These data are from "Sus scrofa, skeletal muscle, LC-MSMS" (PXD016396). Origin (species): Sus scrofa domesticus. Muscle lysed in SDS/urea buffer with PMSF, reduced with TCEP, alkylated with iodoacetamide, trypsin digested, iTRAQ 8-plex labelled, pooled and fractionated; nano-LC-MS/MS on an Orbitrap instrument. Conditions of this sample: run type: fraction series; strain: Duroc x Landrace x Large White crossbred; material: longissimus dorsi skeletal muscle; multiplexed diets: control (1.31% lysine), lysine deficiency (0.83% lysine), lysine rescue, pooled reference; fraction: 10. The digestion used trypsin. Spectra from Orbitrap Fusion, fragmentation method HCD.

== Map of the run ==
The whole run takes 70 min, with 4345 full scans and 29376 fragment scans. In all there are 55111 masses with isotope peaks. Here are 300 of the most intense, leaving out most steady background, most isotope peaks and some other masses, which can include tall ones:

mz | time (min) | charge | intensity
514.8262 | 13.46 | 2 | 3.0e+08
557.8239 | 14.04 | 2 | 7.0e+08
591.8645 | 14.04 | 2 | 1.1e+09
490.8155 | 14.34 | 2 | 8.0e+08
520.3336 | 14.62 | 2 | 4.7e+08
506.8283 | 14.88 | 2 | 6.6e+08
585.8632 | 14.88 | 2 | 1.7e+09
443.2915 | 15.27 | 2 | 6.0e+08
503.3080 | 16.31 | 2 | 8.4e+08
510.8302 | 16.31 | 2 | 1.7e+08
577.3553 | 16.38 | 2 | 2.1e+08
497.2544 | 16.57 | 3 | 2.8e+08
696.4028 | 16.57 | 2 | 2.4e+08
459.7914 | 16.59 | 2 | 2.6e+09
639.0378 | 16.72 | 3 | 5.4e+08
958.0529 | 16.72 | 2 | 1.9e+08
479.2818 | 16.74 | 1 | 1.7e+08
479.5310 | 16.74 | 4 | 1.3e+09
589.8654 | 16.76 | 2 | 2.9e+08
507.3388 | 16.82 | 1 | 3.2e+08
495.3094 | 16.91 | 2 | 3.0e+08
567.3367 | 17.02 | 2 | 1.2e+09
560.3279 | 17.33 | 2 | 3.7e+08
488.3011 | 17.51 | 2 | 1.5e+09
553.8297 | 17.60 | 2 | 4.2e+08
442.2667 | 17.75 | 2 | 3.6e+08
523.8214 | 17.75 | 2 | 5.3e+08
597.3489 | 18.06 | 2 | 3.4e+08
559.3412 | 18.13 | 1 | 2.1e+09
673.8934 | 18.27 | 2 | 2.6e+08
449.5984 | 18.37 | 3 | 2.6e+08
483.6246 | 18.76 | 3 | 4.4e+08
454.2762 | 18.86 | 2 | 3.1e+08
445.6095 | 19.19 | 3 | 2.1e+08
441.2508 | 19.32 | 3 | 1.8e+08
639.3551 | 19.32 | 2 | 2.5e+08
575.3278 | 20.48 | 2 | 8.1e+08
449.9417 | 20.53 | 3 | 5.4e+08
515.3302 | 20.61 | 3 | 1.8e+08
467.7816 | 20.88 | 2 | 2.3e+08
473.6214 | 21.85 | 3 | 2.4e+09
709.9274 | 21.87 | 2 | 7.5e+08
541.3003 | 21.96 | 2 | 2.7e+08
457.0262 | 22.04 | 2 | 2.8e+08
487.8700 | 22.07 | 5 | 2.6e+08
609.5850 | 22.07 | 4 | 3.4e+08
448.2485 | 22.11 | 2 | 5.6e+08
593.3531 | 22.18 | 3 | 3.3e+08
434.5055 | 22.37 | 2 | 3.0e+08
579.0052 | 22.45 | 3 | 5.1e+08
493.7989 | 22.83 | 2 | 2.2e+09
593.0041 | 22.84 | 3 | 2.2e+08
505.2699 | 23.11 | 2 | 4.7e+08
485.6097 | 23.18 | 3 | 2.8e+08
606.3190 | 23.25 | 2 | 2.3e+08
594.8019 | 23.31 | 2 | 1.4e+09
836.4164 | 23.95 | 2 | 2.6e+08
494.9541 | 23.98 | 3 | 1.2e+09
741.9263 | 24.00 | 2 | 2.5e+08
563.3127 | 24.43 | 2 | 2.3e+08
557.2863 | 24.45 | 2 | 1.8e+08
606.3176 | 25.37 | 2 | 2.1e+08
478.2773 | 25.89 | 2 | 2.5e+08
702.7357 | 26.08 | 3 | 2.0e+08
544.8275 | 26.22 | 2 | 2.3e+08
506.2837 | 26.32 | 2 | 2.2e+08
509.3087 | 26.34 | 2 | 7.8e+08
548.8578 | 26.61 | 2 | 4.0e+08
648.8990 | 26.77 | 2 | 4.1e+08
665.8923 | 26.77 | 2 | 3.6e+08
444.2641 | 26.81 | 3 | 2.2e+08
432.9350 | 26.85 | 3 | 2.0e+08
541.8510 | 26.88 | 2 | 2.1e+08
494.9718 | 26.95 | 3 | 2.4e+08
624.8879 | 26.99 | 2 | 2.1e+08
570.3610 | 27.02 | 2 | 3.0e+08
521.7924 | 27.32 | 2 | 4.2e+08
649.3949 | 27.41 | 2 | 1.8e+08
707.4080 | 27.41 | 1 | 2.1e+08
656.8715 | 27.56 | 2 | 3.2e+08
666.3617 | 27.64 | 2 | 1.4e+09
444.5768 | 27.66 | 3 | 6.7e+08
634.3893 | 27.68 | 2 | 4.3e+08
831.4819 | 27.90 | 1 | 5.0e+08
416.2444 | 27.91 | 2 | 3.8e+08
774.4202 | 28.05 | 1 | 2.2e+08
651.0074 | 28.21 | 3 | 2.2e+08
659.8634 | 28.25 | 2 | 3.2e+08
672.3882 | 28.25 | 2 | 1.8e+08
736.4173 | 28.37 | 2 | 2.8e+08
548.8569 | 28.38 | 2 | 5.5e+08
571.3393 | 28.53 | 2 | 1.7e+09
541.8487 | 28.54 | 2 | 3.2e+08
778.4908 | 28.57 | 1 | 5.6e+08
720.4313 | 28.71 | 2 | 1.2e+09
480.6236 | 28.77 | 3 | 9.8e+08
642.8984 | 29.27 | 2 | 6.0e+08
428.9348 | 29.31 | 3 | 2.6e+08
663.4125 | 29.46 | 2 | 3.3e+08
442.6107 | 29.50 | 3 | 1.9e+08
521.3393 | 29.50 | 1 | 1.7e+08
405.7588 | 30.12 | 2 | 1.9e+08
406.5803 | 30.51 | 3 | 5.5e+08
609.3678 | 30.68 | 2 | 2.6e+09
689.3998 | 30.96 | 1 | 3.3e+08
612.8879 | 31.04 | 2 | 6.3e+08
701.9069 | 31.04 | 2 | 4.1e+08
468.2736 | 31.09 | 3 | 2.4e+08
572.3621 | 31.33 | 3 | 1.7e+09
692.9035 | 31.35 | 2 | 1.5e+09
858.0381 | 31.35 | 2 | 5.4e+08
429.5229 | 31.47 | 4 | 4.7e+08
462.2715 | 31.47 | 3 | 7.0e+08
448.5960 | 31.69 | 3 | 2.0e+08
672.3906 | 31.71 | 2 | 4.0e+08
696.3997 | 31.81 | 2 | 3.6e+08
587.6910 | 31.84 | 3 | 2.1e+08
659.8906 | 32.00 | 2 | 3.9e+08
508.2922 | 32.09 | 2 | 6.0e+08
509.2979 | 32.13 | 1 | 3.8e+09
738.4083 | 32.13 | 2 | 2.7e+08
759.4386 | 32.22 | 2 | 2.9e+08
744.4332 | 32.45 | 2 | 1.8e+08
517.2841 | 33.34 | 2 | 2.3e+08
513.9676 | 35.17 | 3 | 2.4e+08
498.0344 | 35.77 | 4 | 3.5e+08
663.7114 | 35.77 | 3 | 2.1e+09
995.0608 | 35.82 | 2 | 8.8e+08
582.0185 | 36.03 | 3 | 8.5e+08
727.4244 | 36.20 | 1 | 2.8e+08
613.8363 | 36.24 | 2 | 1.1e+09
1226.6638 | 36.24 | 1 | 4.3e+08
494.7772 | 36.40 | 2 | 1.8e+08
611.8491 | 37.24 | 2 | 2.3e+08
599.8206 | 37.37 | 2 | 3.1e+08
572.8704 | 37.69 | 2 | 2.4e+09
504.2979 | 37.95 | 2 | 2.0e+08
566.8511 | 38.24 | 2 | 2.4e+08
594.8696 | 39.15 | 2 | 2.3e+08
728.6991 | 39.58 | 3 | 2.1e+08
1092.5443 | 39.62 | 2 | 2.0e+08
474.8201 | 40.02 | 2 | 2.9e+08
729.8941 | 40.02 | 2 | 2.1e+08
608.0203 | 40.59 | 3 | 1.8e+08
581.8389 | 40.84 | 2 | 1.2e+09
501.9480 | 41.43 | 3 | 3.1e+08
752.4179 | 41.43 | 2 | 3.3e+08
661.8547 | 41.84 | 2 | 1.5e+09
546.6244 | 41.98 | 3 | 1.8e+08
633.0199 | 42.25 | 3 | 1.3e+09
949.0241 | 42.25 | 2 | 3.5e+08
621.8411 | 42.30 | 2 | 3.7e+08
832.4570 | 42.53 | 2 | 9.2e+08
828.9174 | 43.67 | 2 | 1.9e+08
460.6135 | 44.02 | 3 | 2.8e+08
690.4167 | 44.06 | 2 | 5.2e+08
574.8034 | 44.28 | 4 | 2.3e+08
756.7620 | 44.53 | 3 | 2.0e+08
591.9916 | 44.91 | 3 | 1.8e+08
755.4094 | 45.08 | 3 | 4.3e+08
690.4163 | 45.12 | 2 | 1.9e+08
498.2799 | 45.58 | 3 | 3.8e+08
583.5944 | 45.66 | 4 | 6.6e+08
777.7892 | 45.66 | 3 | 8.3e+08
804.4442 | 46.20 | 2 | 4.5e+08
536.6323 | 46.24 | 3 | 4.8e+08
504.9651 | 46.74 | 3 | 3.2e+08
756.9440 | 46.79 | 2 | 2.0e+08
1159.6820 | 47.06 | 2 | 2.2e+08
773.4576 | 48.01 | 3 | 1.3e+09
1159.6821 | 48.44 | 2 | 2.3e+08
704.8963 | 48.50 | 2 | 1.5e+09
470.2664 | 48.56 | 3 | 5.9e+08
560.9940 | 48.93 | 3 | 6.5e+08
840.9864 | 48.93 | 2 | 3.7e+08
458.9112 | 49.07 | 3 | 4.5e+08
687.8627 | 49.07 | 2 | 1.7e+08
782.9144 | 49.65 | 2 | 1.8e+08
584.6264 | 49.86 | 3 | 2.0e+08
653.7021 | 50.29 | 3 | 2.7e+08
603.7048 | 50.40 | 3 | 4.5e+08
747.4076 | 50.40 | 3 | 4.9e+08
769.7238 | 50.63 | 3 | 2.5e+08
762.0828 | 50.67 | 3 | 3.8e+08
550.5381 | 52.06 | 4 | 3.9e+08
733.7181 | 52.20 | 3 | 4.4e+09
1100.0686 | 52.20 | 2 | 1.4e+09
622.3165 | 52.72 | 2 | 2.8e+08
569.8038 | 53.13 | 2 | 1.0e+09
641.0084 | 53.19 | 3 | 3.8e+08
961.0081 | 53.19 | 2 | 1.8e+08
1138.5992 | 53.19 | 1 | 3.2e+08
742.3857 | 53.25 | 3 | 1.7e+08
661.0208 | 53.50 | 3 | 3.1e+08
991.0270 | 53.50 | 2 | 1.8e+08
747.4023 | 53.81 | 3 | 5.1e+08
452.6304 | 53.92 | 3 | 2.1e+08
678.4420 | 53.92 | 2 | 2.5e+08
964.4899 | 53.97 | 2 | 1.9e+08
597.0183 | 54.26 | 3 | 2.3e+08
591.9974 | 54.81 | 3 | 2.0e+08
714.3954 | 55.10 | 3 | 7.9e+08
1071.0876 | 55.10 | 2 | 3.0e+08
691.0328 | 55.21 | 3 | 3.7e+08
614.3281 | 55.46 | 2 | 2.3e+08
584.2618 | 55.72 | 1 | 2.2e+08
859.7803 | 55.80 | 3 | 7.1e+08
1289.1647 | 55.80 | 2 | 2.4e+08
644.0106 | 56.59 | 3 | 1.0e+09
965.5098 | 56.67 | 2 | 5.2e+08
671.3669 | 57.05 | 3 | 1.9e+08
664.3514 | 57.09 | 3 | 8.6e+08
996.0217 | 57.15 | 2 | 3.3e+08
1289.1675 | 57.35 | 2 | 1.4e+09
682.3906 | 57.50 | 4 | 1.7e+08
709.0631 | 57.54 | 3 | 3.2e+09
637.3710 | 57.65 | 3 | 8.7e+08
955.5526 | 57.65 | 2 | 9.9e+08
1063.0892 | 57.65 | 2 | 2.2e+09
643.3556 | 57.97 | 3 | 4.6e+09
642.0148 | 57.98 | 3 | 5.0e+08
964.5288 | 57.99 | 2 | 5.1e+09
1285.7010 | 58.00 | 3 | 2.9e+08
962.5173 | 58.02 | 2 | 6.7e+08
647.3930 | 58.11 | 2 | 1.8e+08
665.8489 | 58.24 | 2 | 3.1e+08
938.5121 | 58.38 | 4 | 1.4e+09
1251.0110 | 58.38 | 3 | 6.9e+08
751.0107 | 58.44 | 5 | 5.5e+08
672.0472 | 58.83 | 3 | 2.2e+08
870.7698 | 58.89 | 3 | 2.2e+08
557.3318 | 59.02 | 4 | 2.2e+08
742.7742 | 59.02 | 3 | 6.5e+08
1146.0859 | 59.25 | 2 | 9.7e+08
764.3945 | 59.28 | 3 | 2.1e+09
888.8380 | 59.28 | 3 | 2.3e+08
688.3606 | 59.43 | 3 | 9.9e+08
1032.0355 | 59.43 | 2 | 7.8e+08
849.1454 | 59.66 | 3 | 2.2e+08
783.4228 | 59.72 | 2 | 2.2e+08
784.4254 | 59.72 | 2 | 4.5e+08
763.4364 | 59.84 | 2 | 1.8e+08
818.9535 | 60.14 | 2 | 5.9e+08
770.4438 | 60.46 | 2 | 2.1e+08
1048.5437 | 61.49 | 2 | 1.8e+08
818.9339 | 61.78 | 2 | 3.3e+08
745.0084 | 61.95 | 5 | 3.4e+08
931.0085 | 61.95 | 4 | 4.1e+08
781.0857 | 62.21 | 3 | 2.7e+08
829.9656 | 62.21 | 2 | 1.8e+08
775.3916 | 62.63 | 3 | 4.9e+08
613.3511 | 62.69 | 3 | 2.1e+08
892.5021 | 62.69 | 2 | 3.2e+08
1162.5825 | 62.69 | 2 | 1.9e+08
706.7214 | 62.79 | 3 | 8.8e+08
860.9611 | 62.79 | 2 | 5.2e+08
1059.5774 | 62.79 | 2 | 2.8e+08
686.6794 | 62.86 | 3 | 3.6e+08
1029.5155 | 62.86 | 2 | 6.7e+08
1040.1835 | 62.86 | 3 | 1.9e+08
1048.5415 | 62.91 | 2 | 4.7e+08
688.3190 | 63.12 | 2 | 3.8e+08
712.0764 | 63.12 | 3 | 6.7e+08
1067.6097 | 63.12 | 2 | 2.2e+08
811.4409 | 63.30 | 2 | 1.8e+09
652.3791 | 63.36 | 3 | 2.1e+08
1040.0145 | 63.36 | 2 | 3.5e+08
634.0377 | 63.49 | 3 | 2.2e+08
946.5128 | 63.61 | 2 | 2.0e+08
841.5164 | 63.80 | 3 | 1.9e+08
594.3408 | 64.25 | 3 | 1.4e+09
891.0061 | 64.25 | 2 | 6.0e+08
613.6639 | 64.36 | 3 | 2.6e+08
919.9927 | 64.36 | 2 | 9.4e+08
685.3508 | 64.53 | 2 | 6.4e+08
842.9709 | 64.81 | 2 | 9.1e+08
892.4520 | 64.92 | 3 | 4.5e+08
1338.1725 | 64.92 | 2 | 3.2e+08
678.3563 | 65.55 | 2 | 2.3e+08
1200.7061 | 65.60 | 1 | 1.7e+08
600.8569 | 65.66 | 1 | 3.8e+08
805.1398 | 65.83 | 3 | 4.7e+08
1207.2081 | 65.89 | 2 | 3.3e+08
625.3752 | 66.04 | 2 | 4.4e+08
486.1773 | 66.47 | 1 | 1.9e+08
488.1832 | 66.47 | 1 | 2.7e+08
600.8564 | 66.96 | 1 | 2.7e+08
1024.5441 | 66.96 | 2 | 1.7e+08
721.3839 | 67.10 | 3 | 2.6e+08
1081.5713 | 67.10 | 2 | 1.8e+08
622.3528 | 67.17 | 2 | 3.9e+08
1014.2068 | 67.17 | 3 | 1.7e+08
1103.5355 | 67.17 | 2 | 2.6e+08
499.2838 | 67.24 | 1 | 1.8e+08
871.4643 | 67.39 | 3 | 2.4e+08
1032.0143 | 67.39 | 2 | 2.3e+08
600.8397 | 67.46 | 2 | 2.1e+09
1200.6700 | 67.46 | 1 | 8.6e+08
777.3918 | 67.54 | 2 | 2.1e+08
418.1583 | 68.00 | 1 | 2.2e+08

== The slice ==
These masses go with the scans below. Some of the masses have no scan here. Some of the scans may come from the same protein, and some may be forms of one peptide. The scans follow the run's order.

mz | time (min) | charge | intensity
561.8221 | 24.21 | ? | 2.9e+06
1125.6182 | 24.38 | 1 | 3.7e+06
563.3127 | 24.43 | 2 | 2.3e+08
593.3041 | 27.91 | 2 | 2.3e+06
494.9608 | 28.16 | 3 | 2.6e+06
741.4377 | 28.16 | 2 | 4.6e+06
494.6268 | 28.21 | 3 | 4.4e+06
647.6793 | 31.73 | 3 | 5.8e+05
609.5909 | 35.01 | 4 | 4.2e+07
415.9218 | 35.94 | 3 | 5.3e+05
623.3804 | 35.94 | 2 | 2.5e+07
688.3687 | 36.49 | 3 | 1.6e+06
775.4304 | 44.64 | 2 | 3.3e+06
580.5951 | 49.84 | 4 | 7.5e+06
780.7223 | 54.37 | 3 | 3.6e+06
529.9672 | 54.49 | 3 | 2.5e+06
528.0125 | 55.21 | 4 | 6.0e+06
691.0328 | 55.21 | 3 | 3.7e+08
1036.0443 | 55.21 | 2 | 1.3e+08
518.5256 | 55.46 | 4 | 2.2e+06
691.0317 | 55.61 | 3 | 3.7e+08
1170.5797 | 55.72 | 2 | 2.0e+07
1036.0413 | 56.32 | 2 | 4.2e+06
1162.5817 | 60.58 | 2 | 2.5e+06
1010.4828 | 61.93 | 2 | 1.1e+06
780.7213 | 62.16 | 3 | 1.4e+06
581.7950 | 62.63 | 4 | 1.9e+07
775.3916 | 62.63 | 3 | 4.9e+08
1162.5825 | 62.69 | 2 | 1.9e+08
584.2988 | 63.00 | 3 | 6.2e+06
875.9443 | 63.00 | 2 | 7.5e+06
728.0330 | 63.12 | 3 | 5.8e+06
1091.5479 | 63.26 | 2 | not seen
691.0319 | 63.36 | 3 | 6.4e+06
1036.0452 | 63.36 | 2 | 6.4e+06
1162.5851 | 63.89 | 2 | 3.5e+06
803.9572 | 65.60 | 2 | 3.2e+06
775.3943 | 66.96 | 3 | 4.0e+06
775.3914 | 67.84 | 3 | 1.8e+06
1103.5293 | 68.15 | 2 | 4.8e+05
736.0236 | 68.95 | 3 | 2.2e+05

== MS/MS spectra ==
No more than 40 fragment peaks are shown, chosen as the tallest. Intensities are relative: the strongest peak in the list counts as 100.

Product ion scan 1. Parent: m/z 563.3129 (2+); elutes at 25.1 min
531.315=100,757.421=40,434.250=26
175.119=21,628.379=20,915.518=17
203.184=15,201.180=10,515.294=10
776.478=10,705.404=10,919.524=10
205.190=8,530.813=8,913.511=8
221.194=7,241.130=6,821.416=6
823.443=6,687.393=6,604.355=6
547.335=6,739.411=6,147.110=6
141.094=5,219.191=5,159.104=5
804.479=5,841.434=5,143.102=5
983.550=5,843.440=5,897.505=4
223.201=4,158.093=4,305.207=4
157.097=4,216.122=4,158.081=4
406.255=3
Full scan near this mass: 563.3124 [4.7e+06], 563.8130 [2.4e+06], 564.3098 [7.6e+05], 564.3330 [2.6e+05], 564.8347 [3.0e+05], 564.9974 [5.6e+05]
Matched peaks: 175.119 y1; 434.250 b1; 547.335 b2; 604.355 b3; 705.404 b4; 804.479 b5; 158.093 y1-NH3; 687.393 b4-H2O; 406.255 a1; 776.478 a5; 531.315 precursor-CH4SO++
Top candidate: [iTRAQ8plex]-ELGTVM[Oxidation]R
Reliability: 99%
Close rivals: n/a
Protein: Troponin C, skeletal muscle (TNNC2, P02587)

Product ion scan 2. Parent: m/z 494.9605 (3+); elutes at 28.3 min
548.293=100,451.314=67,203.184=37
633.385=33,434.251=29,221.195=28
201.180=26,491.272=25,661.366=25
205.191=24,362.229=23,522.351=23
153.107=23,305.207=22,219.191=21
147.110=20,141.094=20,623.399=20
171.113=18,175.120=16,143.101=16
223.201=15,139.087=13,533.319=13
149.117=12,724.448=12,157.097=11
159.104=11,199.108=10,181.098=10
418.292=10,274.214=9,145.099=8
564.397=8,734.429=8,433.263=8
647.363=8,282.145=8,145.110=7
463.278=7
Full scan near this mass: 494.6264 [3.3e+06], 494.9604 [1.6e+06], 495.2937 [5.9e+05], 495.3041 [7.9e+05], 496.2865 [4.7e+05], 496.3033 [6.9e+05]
Matched peaks: 451.314 y1; 522.351 y2; 623.399 y3; 724.448 y4; 362.229 b1; 491.272 b2; 548.293 b3; 463.278 a2; 305.207 whole tag
Top candidate: [iTRAQ8plex]-GEGIPTTAK[iTRAQ8plex] with an M+1 precursor
Reliability: 99%
Close rivals: n/a
Protein: Voltage-dependent L-type calcium channel subunit alpha (CACNA1S, A0A8D1R0T7)

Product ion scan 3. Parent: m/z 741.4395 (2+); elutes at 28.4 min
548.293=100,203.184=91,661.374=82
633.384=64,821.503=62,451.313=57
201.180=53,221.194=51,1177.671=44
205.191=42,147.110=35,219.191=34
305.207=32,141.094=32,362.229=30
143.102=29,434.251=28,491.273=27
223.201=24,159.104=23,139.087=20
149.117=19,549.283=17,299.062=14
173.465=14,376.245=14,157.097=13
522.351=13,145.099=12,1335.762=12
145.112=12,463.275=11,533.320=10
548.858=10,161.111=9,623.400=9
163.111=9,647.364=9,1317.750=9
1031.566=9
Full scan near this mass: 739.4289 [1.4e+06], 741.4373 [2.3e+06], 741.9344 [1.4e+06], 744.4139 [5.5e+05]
Matched peaks: 451.313 y1; 522.351 y2; 623.400 y3; 821.503 y5; 362.229 b1; 491.273 b2; 548.293 b3; 661.374 b4; 1031.566 b8; 463.275 a2; 633.384 a4; 305.207 whole tag
Top candidate: [iTRAQ8plex]-GEGIPTTAK[iTRAQ8plex]
Reliability: 99%
Close rivals: n/a
Protein: Voltage-dependent L-type calcium channel subunit alpha (CACNA1S, A0A8D1R0T7)

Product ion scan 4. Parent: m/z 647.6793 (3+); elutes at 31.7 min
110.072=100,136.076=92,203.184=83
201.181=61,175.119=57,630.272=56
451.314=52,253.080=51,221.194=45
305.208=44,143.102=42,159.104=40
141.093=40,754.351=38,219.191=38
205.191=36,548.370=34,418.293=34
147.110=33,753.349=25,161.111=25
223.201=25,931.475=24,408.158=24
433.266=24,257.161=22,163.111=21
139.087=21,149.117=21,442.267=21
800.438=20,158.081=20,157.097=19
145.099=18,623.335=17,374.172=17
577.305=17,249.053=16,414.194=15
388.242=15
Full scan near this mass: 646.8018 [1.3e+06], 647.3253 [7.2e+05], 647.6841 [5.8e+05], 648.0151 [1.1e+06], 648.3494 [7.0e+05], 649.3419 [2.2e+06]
Matched peaks: 451.314 y1; 548.370 y2; 433.266 b1; 136.076 immonium Y
Top candidate: [iTRAQ8plex]-QEEYYGYRPK[iTRAQ8plex]
Reliability: 90%
Close rivals: n/a
Protein: Voltage-dependent L-type calcium channel subunit alpha (CACNA1S, A0A8D1R0T7)

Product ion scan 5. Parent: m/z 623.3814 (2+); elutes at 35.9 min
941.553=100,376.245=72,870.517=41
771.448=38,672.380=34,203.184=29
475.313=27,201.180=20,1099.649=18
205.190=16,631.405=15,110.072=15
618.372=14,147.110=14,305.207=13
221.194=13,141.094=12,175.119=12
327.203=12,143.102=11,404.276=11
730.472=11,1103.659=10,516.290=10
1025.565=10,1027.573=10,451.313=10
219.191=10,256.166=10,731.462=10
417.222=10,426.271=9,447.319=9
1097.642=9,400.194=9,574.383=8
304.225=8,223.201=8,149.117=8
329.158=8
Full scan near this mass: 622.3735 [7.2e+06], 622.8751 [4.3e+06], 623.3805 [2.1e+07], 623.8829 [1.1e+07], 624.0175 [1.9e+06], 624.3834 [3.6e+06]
Matched peaks: 175.119 y1; 417.222 y5; 516.290 y6; 672.380 y8; 771.448 y9; 870.517 y10; 475.313 b2; 574.383 b3; 631.405 b4; 730.472 b5; 329.158 y4-NH3; 400.194 y5-NH3; 447.319 a2; 256.166 int. VVG; 327.203 int. GVVA
Top candidate: [iTRAQ8plex]-AVVGVVAGGGR
Reliability: 99%
Close rivals: n/a
Protein: Large ribosomal subunit protein uL2 (RPL8, A0A0B8S017)

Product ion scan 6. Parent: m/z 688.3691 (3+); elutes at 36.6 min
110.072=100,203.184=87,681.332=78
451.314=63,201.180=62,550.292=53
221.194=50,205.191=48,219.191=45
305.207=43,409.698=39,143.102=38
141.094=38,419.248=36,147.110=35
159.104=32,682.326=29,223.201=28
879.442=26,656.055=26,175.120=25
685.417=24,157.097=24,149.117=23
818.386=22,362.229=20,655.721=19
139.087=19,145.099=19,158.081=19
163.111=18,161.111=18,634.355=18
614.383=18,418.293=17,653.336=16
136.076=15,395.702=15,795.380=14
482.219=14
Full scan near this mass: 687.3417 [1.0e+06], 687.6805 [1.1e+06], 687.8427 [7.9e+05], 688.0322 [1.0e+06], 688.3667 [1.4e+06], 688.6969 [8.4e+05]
Matched peaks: no ion series assigned
Top candidate: none found

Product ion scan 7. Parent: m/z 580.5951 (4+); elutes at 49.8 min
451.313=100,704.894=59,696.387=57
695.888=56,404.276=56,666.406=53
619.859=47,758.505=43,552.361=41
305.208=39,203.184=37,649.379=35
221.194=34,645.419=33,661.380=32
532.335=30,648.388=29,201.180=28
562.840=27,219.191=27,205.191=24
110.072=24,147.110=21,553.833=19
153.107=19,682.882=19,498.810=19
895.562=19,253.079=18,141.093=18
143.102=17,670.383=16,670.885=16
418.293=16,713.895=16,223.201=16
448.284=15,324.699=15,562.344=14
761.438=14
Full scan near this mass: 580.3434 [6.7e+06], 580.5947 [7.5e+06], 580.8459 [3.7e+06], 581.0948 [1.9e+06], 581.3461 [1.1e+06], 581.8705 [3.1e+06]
Matched peaks: no ion series assigned
Top candidate: no confident match

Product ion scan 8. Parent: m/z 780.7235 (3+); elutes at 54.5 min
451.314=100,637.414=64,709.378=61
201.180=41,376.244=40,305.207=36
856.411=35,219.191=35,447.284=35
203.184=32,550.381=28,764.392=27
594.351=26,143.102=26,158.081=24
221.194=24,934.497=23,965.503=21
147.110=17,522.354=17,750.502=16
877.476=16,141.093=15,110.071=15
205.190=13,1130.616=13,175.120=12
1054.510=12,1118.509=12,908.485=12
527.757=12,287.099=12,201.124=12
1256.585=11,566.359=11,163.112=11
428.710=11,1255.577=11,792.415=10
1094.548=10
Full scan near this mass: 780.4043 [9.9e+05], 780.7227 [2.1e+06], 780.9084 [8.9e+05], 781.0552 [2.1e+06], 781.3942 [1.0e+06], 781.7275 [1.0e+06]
Matched peaks: 451.314 y1; 550.381 y2; 637.414 y3; 750.502 y4; 376.244 b1; 447.284 b2; 594.351 b3; 709.378 b4; 856.411 b5; 1118.509 b7; 792.415 b5-CH4SO; 1054.510 b7-CH4SO; 566.359 a3; 287.099 int. DGGG
Top candidate: [iTRAQ8plex]-AAFDM[Oxidation]FDADGGGDISVK[iTRAQ8plex]
Reliability: 99%
Close rivals: n/a
Protein: Troponin C, skeletal muscle (TNNC2, P02587)

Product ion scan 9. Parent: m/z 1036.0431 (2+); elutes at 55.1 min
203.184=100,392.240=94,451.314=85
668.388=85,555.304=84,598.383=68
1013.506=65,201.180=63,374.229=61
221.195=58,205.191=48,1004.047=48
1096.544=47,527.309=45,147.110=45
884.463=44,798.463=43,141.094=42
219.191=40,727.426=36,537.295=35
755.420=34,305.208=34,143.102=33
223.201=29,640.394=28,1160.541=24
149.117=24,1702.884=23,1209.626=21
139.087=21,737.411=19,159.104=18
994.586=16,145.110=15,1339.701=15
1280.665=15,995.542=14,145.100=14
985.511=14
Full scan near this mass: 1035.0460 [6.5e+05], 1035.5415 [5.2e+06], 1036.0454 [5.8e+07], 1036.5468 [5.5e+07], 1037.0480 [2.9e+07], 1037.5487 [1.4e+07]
Matched peaks: 451.314 y1; 598.383 y2; 727.426 y3; 798.463 y4; 392.240 b1; 555.304 b2; 668.388 b3; 755.420 b4; 884.463 b5; 1013.506 b6; 1160.541 b7; 994.586 y6-CH4SO; 1339.701 y9-CH4SO; 537.295 b2-H2O; 737.411 b4-H2O; 1096.544 b7-CH4SO; 1209.626 b8-CH4SO; 1280.665 b9-CH4SO; 527.309 a2; 640.394 a3; 985.511 a6; 1004.047 precursor-CH4SO++
Top candidate: [iTRAQ8plex]-SYLSEEM[Oxidation]IAEFK[iTRAQ8plex]
Reliability: 99%
Close rivals: n/a
Protein: Troponin C, skeletal muscle (TNNC2, P02587)

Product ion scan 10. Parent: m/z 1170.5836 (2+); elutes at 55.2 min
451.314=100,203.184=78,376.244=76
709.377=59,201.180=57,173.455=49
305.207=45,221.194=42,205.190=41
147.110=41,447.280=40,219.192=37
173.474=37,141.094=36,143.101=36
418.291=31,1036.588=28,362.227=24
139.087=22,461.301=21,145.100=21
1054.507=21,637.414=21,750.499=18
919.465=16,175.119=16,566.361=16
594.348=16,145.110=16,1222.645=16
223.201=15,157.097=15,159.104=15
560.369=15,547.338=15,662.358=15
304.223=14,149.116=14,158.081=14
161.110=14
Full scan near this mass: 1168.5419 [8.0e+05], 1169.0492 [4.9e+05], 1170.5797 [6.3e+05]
The same neutral mass as scan 8, in a different charge state. Recurring here: that scan's b1, b2, b3, b4, y1, y3 and y4.
Matched peaks: 451.314 y1; 637.414 y3; 750.499 y4; 1036.588 y8; 1222.645 y10; 376.244 b1; 447.280 b2; 594.348 b3; 709.377 b4; 1054.507 b7-CH4SO; 566.361 a3
Top candidate: [iTRAQ8plex]-AAFDM[Oxidation]FDADGGGDISVK[iTRAQ8plex]
Reliability: 99%
Close rivals: n/a
Protein: Troponin C, skeletal muscle (TNNC2, P02587)

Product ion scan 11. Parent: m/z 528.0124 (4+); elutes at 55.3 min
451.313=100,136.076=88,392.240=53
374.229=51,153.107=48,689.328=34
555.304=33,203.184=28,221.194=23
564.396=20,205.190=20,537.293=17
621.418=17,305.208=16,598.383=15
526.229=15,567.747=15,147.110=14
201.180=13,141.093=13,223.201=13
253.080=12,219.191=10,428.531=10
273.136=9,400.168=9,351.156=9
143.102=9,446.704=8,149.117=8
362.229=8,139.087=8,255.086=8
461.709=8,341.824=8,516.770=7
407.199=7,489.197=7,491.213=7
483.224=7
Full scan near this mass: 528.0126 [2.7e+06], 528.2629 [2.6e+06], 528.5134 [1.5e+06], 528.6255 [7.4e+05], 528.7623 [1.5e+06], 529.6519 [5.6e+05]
Matched peaks: no ion series assigned
Top candidate: no confident match

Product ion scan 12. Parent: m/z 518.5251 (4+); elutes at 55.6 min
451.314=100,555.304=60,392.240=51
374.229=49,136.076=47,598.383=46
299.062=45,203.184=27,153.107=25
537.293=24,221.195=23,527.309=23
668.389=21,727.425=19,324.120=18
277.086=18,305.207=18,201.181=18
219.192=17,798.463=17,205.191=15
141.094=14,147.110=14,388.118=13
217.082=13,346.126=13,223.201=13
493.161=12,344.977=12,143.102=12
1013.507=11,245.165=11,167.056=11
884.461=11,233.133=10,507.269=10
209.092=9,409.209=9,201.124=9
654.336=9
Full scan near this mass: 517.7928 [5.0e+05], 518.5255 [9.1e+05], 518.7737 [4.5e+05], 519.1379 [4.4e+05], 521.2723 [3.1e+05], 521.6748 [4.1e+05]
The same neutral mass as scan 9, in a different charge state and at about the same time. Shared peaks include that scan's b2, b3, b5, b6, y1, y2, y3 and y4.
Matched peaks: 451.314 y1; 598.383 y2; 727.425 y3; 798.463 y4; 392.240 b1; 555.304 b2; 668.389 b3; 884.461 b5; 1013.507 b6; 537.293 b2-H2O; 527.309 a2; 201.124 int. LS; 217.082 int. SE; 277.086 int. EM[Oxidation]; 346.126 int. SEE; 493.161 int. SEEM[Oxidation]; 136.076 immonium Y
Top candidate: [iTRAQ8plex]-SYLSEEM[Oxidation]IAEFK[iTRAQ8plex]
Reliability: 99%
Close rivals: n/a
Protein: Troponin C, skeletal muscle (TNNC2, P02587)

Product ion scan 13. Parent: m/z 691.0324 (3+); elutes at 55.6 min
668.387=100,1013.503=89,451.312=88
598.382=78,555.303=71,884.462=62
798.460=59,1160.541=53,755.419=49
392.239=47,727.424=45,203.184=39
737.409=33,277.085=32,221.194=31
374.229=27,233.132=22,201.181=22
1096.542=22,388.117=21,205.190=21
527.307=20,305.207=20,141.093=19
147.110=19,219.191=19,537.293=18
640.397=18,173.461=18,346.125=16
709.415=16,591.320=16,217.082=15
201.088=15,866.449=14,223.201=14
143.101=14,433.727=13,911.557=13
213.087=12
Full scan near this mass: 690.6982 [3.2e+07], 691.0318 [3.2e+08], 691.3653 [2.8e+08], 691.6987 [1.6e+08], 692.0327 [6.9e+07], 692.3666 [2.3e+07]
The same neutral mass as scan 9, at another charge. Recurring here: that scan's b4, b5, b6, b7, y1, y2, y3 and y4.
Matched peaks: 451.312 y1; 598.382 y2; 727.424 y3; 798.460 y4; 392.239 b1; 555.303 b2; 668.387 b3; 755.419 b4; 884.462 b5; 1013.503 b6; 1160.541 b7; 709.415 y3-H2O; 537.293 b2-H2O; 737.409 b4-H2O; 866.449 b5-H2O; 1096.542 b7-CH4SO; 527.307 a2; 640.397 a3; 201.088 int. AE; 217.082 int. SE; 277.085 int. EM[Oxidation]; 346.125 int. SEE
Top candidate: [iTRAQ8plex]-SYLSEEM[Oxidation]IAEFK[iTRAQ8plex]
Reliability: 99%
Close rivals: n/a
Protein: Troponin C, skeletal muscle (TNNC2, P02587)

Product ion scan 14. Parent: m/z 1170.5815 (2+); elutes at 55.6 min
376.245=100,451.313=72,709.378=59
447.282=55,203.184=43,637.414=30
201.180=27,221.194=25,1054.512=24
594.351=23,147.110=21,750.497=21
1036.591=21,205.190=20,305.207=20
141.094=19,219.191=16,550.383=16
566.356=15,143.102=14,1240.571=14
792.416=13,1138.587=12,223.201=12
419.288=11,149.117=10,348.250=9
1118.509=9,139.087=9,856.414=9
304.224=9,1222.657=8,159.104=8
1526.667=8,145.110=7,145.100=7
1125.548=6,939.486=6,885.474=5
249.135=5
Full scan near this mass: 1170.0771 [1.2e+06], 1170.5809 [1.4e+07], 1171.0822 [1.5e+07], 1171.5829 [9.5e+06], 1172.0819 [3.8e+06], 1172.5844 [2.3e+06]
The same neutral mass as scan 8, in a different charge state. The peaks in common include that scan's b3, b4, b5, b7, y1, y2, y3 and y4.
Matched peaks: 451.313 y1; 550.383 y2; 637.414 y3; 750.497 y4; 1036.591 y8; 1222.657 y10; 376.245 b1; 447.282 b2; 594.351 b3; 709.378 b4; 856.414 b5; 1118.509 b7; 792.416 b5-CH4SO; 939.486 b6-CH4SO; 1054.512 b7-CH4SO; 1125.548 b8-CH4SO; 1240.571 b9-CH4SO; 1526.667 b13-CH4SO; 348.250 a1; 419.288 a2; 566.356 a3
Top candidate: [iTRAQ8plex]-AAFDM[Oxidation]FDADGGGDISVK[iTRAQ8plex]
Reliability: 99%
Close rivals: n/a
Protein: Troponin C, skeletal muscle (TNNC2, P02587)

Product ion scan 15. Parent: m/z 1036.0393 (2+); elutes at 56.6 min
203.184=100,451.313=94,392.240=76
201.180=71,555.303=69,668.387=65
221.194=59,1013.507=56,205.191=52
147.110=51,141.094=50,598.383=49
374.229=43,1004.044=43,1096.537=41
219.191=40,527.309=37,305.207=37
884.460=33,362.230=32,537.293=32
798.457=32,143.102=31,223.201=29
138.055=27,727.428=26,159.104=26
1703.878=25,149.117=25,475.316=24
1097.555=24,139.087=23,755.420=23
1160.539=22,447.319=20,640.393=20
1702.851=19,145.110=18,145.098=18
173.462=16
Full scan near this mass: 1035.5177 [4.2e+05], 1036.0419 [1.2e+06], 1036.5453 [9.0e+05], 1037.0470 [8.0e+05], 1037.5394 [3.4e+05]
The same neutral mass as scan 12, in a different charge state. Recurring here: that scan's b2, b3, b5, b6, y1, y2, y3 and y4.
Matched peaks: 451.313 y1; 598.383 y2; 727.428 y3; 798.457 y4; 392.240 b1; 555.303 b2; 668.387 b3; 755.420 b4; 884.460 b5; 1013.507 b6; 1160.539 b7; 537.293 b2-H2O; 1096.537 b7-CH4SO; 527.309 a2; 640.393 a3; 1004.044 precursor-CH4SO++
Top candidate: [iTRAQ8plex]-SYLSEEM[Oxidation]IAEFK[iTRAQ8plex]
Reliability: 99%
Close rivals: n/a
Protein: Troponin C, skeletal muscle (TNNC2, P02587)

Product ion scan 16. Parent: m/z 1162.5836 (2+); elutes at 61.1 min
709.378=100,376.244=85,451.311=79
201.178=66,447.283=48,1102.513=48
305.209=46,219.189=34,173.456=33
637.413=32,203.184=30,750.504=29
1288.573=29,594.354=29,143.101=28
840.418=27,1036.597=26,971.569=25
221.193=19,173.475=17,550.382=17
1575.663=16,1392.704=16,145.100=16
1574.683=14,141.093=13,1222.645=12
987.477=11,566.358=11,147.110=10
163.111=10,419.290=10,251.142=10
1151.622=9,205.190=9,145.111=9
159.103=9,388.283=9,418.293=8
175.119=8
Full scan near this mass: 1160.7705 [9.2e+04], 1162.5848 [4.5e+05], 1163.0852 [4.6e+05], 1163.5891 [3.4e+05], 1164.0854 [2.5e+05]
Relative to scan 14, this peptide measures about 16.00 Da lighter. Recurring here: scan 14's b3, b4, y1, y2, y3, y4, y8 and y10. Shifted by that mass: that scan's b5 to 840.418, b7 to 1102.513.
Matched peaks: 451.311 y1; 550.382 y2; 637.413 y3; 750.504 y4; 1036.597 y8; 1151.622 y9; 1222.645 y10; 376.244 b1; 447.283 b2; 594.354 b3; 709.378 b4; 840.418 b5; 987.477 b6; 1102.513 b7; 1288.573 b9; 1574.683 b13; 419.290 a2; 566.358 a3; 305.209 whole tag
Top candidate: [iTRAQ8plex]-AAFDMFDADGGGDISVK[iTRAQ8plex]
Reliability: 99%
Close rivals: n/a
Protein: Troponin C, skeletal muscle (TNNC2, P02587)

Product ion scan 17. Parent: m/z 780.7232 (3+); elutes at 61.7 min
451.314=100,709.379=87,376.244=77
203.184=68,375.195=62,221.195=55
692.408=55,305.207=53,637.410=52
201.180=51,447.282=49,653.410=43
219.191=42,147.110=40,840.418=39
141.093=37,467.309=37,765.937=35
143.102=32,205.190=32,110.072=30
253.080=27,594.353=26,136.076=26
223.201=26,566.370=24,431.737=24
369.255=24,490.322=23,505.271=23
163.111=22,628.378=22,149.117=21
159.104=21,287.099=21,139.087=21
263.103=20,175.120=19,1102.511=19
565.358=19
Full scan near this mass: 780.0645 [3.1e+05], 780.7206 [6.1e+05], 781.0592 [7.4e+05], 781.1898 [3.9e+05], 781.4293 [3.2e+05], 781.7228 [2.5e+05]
Same neutral mass as scan 14, in a different charge state, but 6 min later. Shared peaks include scan 14's b1, b2, b3, b4, y1 and y3.
Matched peaks: 451.314 y1; 637.410 y3; 376.244 b1; 447.282 b2; 594.353 b3; 709.379 b4; 566.370 a3; 305.207 whole tag
Top candidate: [iTRAQ8plex]-AAFDM[Oxidation]FDADGGGDISVK[iTRAQ8plex]
Reliability: 90%
Close rivals: n/a
Protein: Troponin C, skeletal muscle (TNNC2, P02587)

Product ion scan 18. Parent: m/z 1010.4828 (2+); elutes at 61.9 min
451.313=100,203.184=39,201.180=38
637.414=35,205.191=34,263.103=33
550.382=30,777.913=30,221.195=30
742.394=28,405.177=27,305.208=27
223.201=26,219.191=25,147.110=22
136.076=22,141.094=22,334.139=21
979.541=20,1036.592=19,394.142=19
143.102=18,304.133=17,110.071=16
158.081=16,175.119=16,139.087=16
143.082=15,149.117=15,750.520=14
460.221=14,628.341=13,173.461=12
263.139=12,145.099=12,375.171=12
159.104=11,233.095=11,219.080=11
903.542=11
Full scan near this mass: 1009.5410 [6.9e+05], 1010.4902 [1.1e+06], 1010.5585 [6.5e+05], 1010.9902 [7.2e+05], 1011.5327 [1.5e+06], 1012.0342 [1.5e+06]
Compared with scan 16, the neutral mass is about 304.20 Da lighter. The peaks in common include that scan's y1, y2, y3 and y8. Shifted by that mass: scan 16's b2 to 143.082, b4 to 405.177.
Matched peaks: 451.313 y1; 550.382 y2; 637.414 y3; 1036.592 y8; 143.082 b2; 405.177 b4; 334.139 int. AFD; 394.142 int. FDM
Top candidate: AAFDMFDADGGGDISVK[iTRAQ8plex]
Reliability: 90%
Close rivals: n/a
Protein: Troponin C, skeletal muscle (TNNC2, P02587)

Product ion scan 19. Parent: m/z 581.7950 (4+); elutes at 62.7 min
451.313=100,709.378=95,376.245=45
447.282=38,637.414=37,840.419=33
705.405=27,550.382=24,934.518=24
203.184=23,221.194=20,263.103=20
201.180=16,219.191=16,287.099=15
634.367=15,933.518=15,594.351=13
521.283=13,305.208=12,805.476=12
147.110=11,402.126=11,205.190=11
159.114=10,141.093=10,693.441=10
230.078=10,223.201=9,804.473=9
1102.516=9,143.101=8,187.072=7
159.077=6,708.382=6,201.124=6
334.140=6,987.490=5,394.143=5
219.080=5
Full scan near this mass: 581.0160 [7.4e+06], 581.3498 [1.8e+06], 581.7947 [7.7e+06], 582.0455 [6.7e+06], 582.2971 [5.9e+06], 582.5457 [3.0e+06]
Same neutral mass as scan 16, in a different charge state, but 2 min later. Shared peaks include scan 16's b3, b4, b5, b6, b7, y1, y2 and y3.
Matched peaks: 451.313 y1; 550.382 y2; 637.414 y3; 376.245 b1; 447.282 b2; 594.351 b3; 709.378 b4; 840.419 b5; 987.490 b6; 1102.516 b7; 159.077 int. DA-CO; 187.072 int. DA; 201.124 int. IS; 230.078 int. DGG; 263.103 int. FD; 287.099 int. DGGG; 394.143 int. FDM; 305.208 whole tag
Top candidate: [iTRAQ8plex]-AAFDMFDADGGGDISVK[iTRAQ8plex]
Reliability: 99%
Close rivals: n/a
Protein: Troponin C, skeletal muscle (TNNC2, P02587)
Further peaks fit a co-eluting peptide: [iTRAQ8plex]-SELAVEILEK[iTRAQ8plex]/3 at m/z 580.35, with 521.283 b2; 634.367 b3; 693.441 y3; 705.405 b4; 804.473 b5; 933.518 b6

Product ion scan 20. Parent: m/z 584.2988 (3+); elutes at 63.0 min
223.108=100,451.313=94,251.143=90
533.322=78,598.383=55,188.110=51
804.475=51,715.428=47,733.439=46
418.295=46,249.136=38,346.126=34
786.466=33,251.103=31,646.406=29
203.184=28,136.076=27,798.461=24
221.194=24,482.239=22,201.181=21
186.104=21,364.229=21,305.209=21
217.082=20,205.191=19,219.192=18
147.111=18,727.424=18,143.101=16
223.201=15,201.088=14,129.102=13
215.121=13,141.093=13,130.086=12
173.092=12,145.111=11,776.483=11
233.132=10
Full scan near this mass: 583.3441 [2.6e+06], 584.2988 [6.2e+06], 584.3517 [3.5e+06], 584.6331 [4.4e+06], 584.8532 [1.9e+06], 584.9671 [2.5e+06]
Compared with scan 15, the neutral mass is about 320.19 Da lighter. The peaks in common include scan 15's y1, y2, y3 and y4.
Matched peaks: 451.313 y1; 598.383 y2; 727.424 y3; 798.461 y4; 251.103 b2; 223.108 a2; 136.076 immonium Y; 305.209 whole tag
Top candidate: SYLSEEMIAEFK[iTRAQ8plex]
Reliability: 85%
Close rivals: n/a
Protein: Troponin C, skeletal muscle (TNNC2, P02587)

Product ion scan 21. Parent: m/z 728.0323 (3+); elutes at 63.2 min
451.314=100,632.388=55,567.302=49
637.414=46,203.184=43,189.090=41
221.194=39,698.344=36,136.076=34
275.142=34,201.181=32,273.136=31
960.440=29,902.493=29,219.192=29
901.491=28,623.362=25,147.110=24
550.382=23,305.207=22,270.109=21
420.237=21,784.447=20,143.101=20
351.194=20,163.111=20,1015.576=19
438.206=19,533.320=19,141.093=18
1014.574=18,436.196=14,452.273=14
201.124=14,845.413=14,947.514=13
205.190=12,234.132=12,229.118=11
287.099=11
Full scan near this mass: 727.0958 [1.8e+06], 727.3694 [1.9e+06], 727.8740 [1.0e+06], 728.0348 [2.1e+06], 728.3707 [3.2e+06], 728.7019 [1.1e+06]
Compared with scan 19, the neutral mass is about 142.08 Da lighter. Recurring here: that scan's y1, y2 and y3. Moved by the same mass: that scan's b3 to 452.273 (b1 here), b4 to 567.302 (b2 here), b5 to 698.344 (b3 here), b6 to 845.413 (b4 here), b7 to 960.440 (b5 here).
Matched peaks: 451.314 y1; 550.382 y2; 637.414 y3; 452.273 b1; 567.302 b2; 698.344 b3; 845.413 b4; 960.440 b5; 287.099 int. DGGG
Top candidate: [iTRAQ8plex]-FDMFDADGGGDISVK[iTRAQ8plex]
Reliability: 99%
Close rivals: n/a
Protein: Troponin C, skeletal muscle (TNNC2, P02587)

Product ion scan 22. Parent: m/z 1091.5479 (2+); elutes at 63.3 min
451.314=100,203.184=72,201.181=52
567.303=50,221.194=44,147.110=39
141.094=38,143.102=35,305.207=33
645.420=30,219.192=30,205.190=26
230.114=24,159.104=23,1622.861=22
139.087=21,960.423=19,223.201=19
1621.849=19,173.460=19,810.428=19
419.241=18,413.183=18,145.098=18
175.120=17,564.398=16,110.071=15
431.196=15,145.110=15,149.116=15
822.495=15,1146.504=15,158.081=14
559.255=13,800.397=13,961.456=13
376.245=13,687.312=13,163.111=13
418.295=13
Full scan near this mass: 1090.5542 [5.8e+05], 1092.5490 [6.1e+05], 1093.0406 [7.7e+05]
Matched peaks: 451.314 y1; 567.303 b2; 1146.504 b7
Top candidate: [iTRAQ8plex]-FDMFDADGGGDISVK[iTRAQ8plex]
Reliability: 50%
Close rivals: n/a
Protein: Troponin C, skeletal muscle (TNNC2, P02587), if the peptide is right

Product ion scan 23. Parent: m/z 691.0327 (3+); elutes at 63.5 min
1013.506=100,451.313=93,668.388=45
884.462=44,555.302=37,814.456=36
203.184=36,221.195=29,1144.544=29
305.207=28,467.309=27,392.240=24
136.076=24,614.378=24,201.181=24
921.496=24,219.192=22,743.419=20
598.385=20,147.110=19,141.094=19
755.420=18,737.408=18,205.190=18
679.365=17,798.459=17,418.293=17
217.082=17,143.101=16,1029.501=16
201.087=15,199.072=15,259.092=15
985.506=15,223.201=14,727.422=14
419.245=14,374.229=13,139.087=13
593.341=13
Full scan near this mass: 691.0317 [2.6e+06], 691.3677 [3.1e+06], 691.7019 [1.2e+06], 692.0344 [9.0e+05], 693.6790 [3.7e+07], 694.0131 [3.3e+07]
The same precursor as scan 13, but 8 min later. The peaks in common include scan 13's b3, b4, b5, b6, y1, y2, y3 and y4.
Matched peaks: 451.313 y1; 598.385 y2; 727.422 y3; 798.459 y4; 392.240 b1; 555.302 b2; 668.388 b3; 755.420 b4; 884.462 b5; 1013.506 b6; 737.408 b4-H2O; 985.506 a6; 199.072 int. SE-H2O; 201.087 int. AE; 217.082 int. SE; 259.092 int. EE; 136.076 immonium Y
Top candidate: [iTRAQ8plex]-SYLSEEM[Oxidation]IAEFK[iTRAQ8plex]
Reliability: 99%
Close rivals: n/a
Protein: Troponin C, skeletal muscle (TNNC2, P02587)

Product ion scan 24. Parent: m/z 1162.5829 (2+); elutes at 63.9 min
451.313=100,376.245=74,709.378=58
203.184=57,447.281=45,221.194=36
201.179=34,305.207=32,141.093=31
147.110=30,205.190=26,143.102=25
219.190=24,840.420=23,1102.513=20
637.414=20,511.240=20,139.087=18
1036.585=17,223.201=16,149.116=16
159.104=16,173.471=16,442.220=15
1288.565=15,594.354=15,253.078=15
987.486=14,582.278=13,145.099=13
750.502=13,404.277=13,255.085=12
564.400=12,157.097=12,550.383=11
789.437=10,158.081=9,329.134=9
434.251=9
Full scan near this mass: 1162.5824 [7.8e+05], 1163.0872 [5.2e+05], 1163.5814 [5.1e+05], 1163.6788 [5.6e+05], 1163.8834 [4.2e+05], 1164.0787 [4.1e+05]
The same neutral mass as scan 19, at another charge. Recurring here: scan 19's b3, b4, b5, b6, b7, y1, y2 and y3.
Matched peaks: 451.313 y1; 550.383 y2; 637.414 y3; 750.502 y4; 1036.585 y8; 376.245 b1; 447.281 b2; 594.354 b3; 709.378 b4; 840.420 b5; 987.486 b6; 1102.513 b7; 1288.565 b9
Top candidate: [iTRAQ8plex]-AAFDMFDADGGGDISVK[iTRAQ8plex]
Reliability: 99%
Close rivals: n/a
Protein: Troponin C, skeletal muscle (TNNC2, P02587)

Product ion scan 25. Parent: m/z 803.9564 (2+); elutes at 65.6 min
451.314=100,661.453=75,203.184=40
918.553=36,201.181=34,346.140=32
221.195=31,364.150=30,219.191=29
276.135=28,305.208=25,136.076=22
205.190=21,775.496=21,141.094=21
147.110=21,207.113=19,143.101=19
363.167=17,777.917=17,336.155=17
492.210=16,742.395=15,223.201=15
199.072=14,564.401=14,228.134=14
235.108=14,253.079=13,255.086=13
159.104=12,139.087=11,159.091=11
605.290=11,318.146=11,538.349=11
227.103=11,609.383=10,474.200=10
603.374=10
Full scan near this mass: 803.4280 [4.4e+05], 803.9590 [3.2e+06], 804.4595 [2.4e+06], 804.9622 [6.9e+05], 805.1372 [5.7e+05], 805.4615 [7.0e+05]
Matched peaks: 451.314 y1; 564.401 y2; 661.453 y3; 775.496 y4; 364.150 b3; 492.210 b4; 605.290 b5; 199.072 b2-H2O; 346.140 b3-H2O; 474.200 b4-H2O; 336.155 a3; 363.167 int. SFQ
Top candidate: [Acetyl]-SSFQLNLNPLK[iTRAQ8plex]
Reliability: 99%
Close rivals: n/a
Protein: Synaptophysin like 1 (SYPL1, A0A8W4FCL5)

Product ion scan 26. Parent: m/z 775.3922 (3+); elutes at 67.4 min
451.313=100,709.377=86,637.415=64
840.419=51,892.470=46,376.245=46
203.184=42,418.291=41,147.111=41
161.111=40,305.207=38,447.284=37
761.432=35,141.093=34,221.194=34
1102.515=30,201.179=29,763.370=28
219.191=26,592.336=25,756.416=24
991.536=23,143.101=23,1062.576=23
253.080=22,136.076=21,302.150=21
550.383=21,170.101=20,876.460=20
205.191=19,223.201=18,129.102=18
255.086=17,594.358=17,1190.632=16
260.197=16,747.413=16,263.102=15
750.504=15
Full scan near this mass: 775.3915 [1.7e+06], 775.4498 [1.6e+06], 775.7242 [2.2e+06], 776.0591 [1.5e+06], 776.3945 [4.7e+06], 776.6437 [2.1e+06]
The same neutral mass as scan 16, at another charge, but 6 min later. Shared peaks include scan 16's b3, b4, b5, b7, y1, y2, y3 and y4.
Matched peaks: 451.313 y1; 550.383 y2; 637.415 y3; 750.504 y4; 376.245 b1; 447.284 b2; 594.358 b3; 709.377 b4; 840.419 b5; 1102.515 b7
Top candidate: [iTRAQ8plex]-AAFDMFDADGGGDISVK[iTRAQ8plex]
Reliability: 99%
Close rivals: n/a
Protein: Troponin C, skeletal muscle (TNNC2, P02587)

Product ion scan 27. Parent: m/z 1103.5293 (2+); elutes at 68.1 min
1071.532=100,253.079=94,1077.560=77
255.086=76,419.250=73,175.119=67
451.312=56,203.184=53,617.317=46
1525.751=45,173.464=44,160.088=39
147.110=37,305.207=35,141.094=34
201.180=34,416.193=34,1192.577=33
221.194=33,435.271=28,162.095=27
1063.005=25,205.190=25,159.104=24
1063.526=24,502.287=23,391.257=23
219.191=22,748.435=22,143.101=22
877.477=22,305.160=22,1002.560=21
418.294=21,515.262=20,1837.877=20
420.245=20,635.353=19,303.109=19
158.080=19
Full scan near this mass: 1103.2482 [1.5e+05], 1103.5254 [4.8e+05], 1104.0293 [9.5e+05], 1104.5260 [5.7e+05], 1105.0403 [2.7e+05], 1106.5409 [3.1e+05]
Matched peaks: 175.119 y1; 435.271 y3; 635.353 y5; 748.435 y6; 877.477 y7; 1077.560 y9; 1192.577 y10; 1525.751 y13; 305.160 y2-NH3; 617.317 b3-CH4SO; 391.257 a1; 1071.532 precursor-CH4SO++
Top candidate: [iTRAQ8plex]-NM[Oxidation]DGYIDAEELAEIFR
Reliability: 99%
Close rivals: n/a
Protein: Troponin C, skeletal muscle (TNNC2, P02587)

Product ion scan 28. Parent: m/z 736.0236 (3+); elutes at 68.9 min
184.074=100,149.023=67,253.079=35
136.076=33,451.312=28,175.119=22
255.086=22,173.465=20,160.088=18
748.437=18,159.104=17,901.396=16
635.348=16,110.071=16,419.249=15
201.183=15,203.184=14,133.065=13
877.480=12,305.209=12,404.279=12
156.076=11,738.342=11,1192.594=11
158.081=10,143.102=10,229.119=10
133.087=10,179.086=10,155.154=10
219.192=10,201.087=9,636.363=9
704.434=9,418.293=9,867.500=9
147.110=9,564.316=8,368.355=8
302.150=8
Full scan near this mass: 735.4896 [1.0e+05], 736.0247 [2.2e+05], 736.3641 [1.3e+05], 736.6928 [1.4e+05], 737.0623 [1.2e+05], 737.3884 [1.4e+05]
Same neutral mass as scan 27, at another charge. Shared peaks include that scan's y1, y5, y6, y7 and y10.
Matched peaks: 175.119 y1; 564.316 y4; 635.348 y5; 748.437 y6; 877.480 y7; 1192.594 y10; 738.342 b4; 901.396 b5; 136.076 immonium Y
Top candidate: [iTRAQ8plex]-NM[Oxidation]DGYIDAEELAEIFR
Reliability: 99%
Close rivals: n/a
Protein: Troponin C, skeletal muscle (TNNC2, P02587)

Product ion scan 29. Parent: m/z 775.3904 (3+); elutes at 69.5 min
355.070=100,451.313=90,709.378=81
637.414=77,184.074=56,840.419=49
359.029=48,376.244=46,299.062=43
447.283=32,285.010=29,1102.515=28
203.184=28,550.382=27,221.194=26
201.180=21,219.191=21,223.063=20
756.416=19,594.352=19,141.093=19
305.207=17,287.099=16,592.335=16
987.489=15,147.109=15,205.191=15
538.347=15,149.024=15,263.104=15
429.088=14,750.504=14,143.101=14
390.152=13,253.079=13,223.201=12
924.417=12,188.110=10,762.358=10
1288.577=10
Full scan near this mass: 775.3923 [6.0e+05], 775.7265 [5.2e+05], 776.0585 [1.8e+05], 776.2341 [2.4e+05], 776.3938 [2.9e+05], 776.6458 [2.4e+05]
The same neutral mass as scan 19, at another charge, but 7 min later. Recurring here: scan 19's b3, b4, b5, b6, b7, y1, y2 and y3.
Matched peaks: 451.313 y1; 550.382 y2; 637.414 y3; 750.504 y4; 376.244 b1; 447.283 b2; 594.352 b3; 709.378 b4; 840.419 b5; 987.489 b6; 1102.515 b7; 1288.577 b9; 263.104 int. FD; 287.099 int. DGGG
Top candidate: [iTRAQ8plex]-AAFDMFDADGGGDISVK[iTRAQ8plex]
Reliability: 99%
Close rivals: n/a
Protein: Troponin C, skeletal muscle (TNNC2, P02587)

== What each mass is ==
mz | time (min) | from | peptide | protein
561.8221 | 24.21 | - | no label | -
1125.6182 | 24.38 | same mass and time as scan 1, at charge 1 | [iTRAQ8plex]-ELGTVM[Oxidation]R | TNNC2
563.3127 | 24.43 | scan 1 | [iTRAQ8plex]-ELGTVM[Oxidation]R | TNNC2
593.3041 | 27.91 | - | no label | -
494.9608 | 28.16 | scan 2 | [iTRAQ8plex]-GEGIPTTAK[iTRAQ8plex] with an M+1 precursor | CACNA1S
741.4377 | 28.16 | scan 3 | [iTRAQ8plex]-GEGIPTTAK[iTRAQ8plex] | CACNA1S
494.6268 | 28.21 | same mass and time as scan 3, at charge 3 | [iTRAQ8plex]-GEGIPTTAK[iTRAQ8plex] | CACNA1S
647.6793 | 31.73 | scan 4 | [iTRAQ8plex]-QEEYYGYRPK[iTRAQ8plex] | CACNA1S
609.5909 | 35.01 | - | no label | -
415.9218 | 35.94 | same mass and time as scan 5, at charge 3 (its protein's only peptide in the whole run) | [iTRAQ8plex]-AVVGVVAGGGR | RPL8 (rests on one peptide)
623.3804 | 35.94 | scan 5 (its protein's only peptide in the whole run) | [iTRAQ8plex]-AVVGVVAGGGR | RPL8 (rests on one peptide)
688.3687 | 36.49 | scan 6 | no label | -
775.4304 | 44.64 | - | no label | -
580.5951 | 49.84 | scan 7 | no label | -
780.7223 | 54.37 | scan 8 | [iTRAQ8plex]-AAFDM[Oxidation]FDADGGGDISVK[iTRAQ8plex] | TNNC2
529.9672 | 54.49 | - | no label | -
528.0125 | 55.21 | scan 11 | no label | -
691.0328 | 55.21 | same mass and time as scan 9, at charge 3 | [iTRAQ8plex]-SYLSEEM[Oxidation]IAEFK[iTRAQ8plex] | TNNC2
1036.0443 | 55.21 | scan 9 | [iTRAQ8plex]-SYLSEEM[Oxidation]IAEFK[iTRAQ8plex] | TNNC2
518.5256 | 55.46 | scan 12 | [iTRAQ8plex]-SYLSEEM[Oxidation]IAEFK[iTRAQ8plex] | TNNC2
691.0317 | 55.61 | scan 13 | [iTRAQ8plex]-SYLSEEM[Oxidation]IAEFK[iTRAQ8plex] | TNNC2
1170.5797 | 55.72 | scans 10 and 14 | [iTRAQ8plex]-AAFDM[Oxidation]FDADGGGDISVK[iTRAQ8plex] | TNNC2
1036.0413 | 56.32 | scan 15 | [iTRAQ8plex]-SYLSEEM[Oxidation]IAEFK[iTRAQ8plex] | TNNC2
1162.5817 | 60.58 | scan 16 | [iTRAQ8plex]-AAFDMFDADGGGDISVK[iTRAQ8plex] | TNNC2
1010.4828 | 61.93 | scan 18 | AAFDMFDADGGGDISVK[iTRAQ8plex] | TNNC2
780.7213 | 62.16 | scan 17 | [iTRAQ8plex]-AAFDM[Oxidation]FDADGGGDISVK[iTRAQ8plex] | TNNC2
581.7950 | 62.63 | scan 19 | [iTRAQ8plex]-AAFDMFDADGGGDISVK[iTRAQ8plex] | TNNC2
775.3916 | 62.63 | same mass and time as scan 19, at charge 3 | [iTRAQ8plex]-AAFDMFDADGGGDISVK[iTRAQ8plex] | TNNC2
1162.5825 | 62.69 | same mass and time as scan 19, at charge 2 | [iTRAQ8plex]-AAFDMFDADGGGDISVK[iTRAQ8plex] | TNNC2
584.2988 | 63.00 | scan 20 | SYLSEEMIAEFK[iTRAQ8plex] | TNNC2
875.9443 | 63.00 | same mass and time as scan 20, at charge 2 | SYLSEEMIAEFK[iTRAQ8plex] | TNNC2
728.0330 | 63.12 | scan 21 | [iTRAQ8plex]-FDMFDADGGGDISVK[iTRAQ8plex] | TNNC2
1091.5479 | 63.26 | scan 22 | [iTRAQ8plex]-FDMFDADGGGDISVK[iTRAQ8plex] (only a guess) | TNNC2, if the peptide is right
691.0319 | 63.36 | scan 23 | [iTRAQ8plex]-SYLSEEM[Oxidation]IAEFK[iTRAQ8plex] | TNNC2
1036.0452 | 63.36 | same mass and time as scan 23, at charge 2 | [iTRAQ8plex]-SYLSEEM[Oxidation]IAEFK[iTRAQ8plex] | TNNC2
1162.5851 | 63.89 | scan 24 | [iTRAQ8plex]-AAFDMFDADGGGDISVK[iTRAQ8plex] | TNNC2
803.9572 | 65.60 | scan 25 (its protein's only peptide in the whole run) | [Acetyl]-SSFQLNLNPLK[iTRAQ8plex] | SYPL1 (rests on one peptide)
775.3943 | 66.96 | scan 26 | [iTRAQ8plex]-AAFDMFDADGGGDISVK[iTRAQ8plex] | TNNC2
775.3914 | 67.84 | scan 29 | [iTRAQ8plex]-AAFDMFDADGGGDISVK[iTRAQ8plex] | TNNC2
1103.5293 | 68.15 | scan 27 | [iTRAQ8plex]-NM[Oxidation]DGYIDAEELAEIFR | TNNC2
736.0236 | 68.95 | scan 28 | [iTRAQ8plex]-NM[Oxidation]DGYIDAEELAEIFR | TNNC2

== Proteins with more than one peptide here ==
- Scans 1, 8, 9, 10, 12, 13, 14, 15, 16, 17, 18, 19, 20, 21, 23, 24, 26, 27, 28 and 29: 5 peptides of Troponin C, skeletal muscle (TNNC2, P02587). These scans cover residues 9-44 and 105-120 of its 159 residues. Scan 22 may belong here too.
- Scans 2, 3 and 4: 2 peptides of Voltage-dependent L-type calcium channel subunit alpha (CACNA1S, A0A8D1R0T7). These scans cover residues 711-719 and 1540-1549 of its 1930 residues.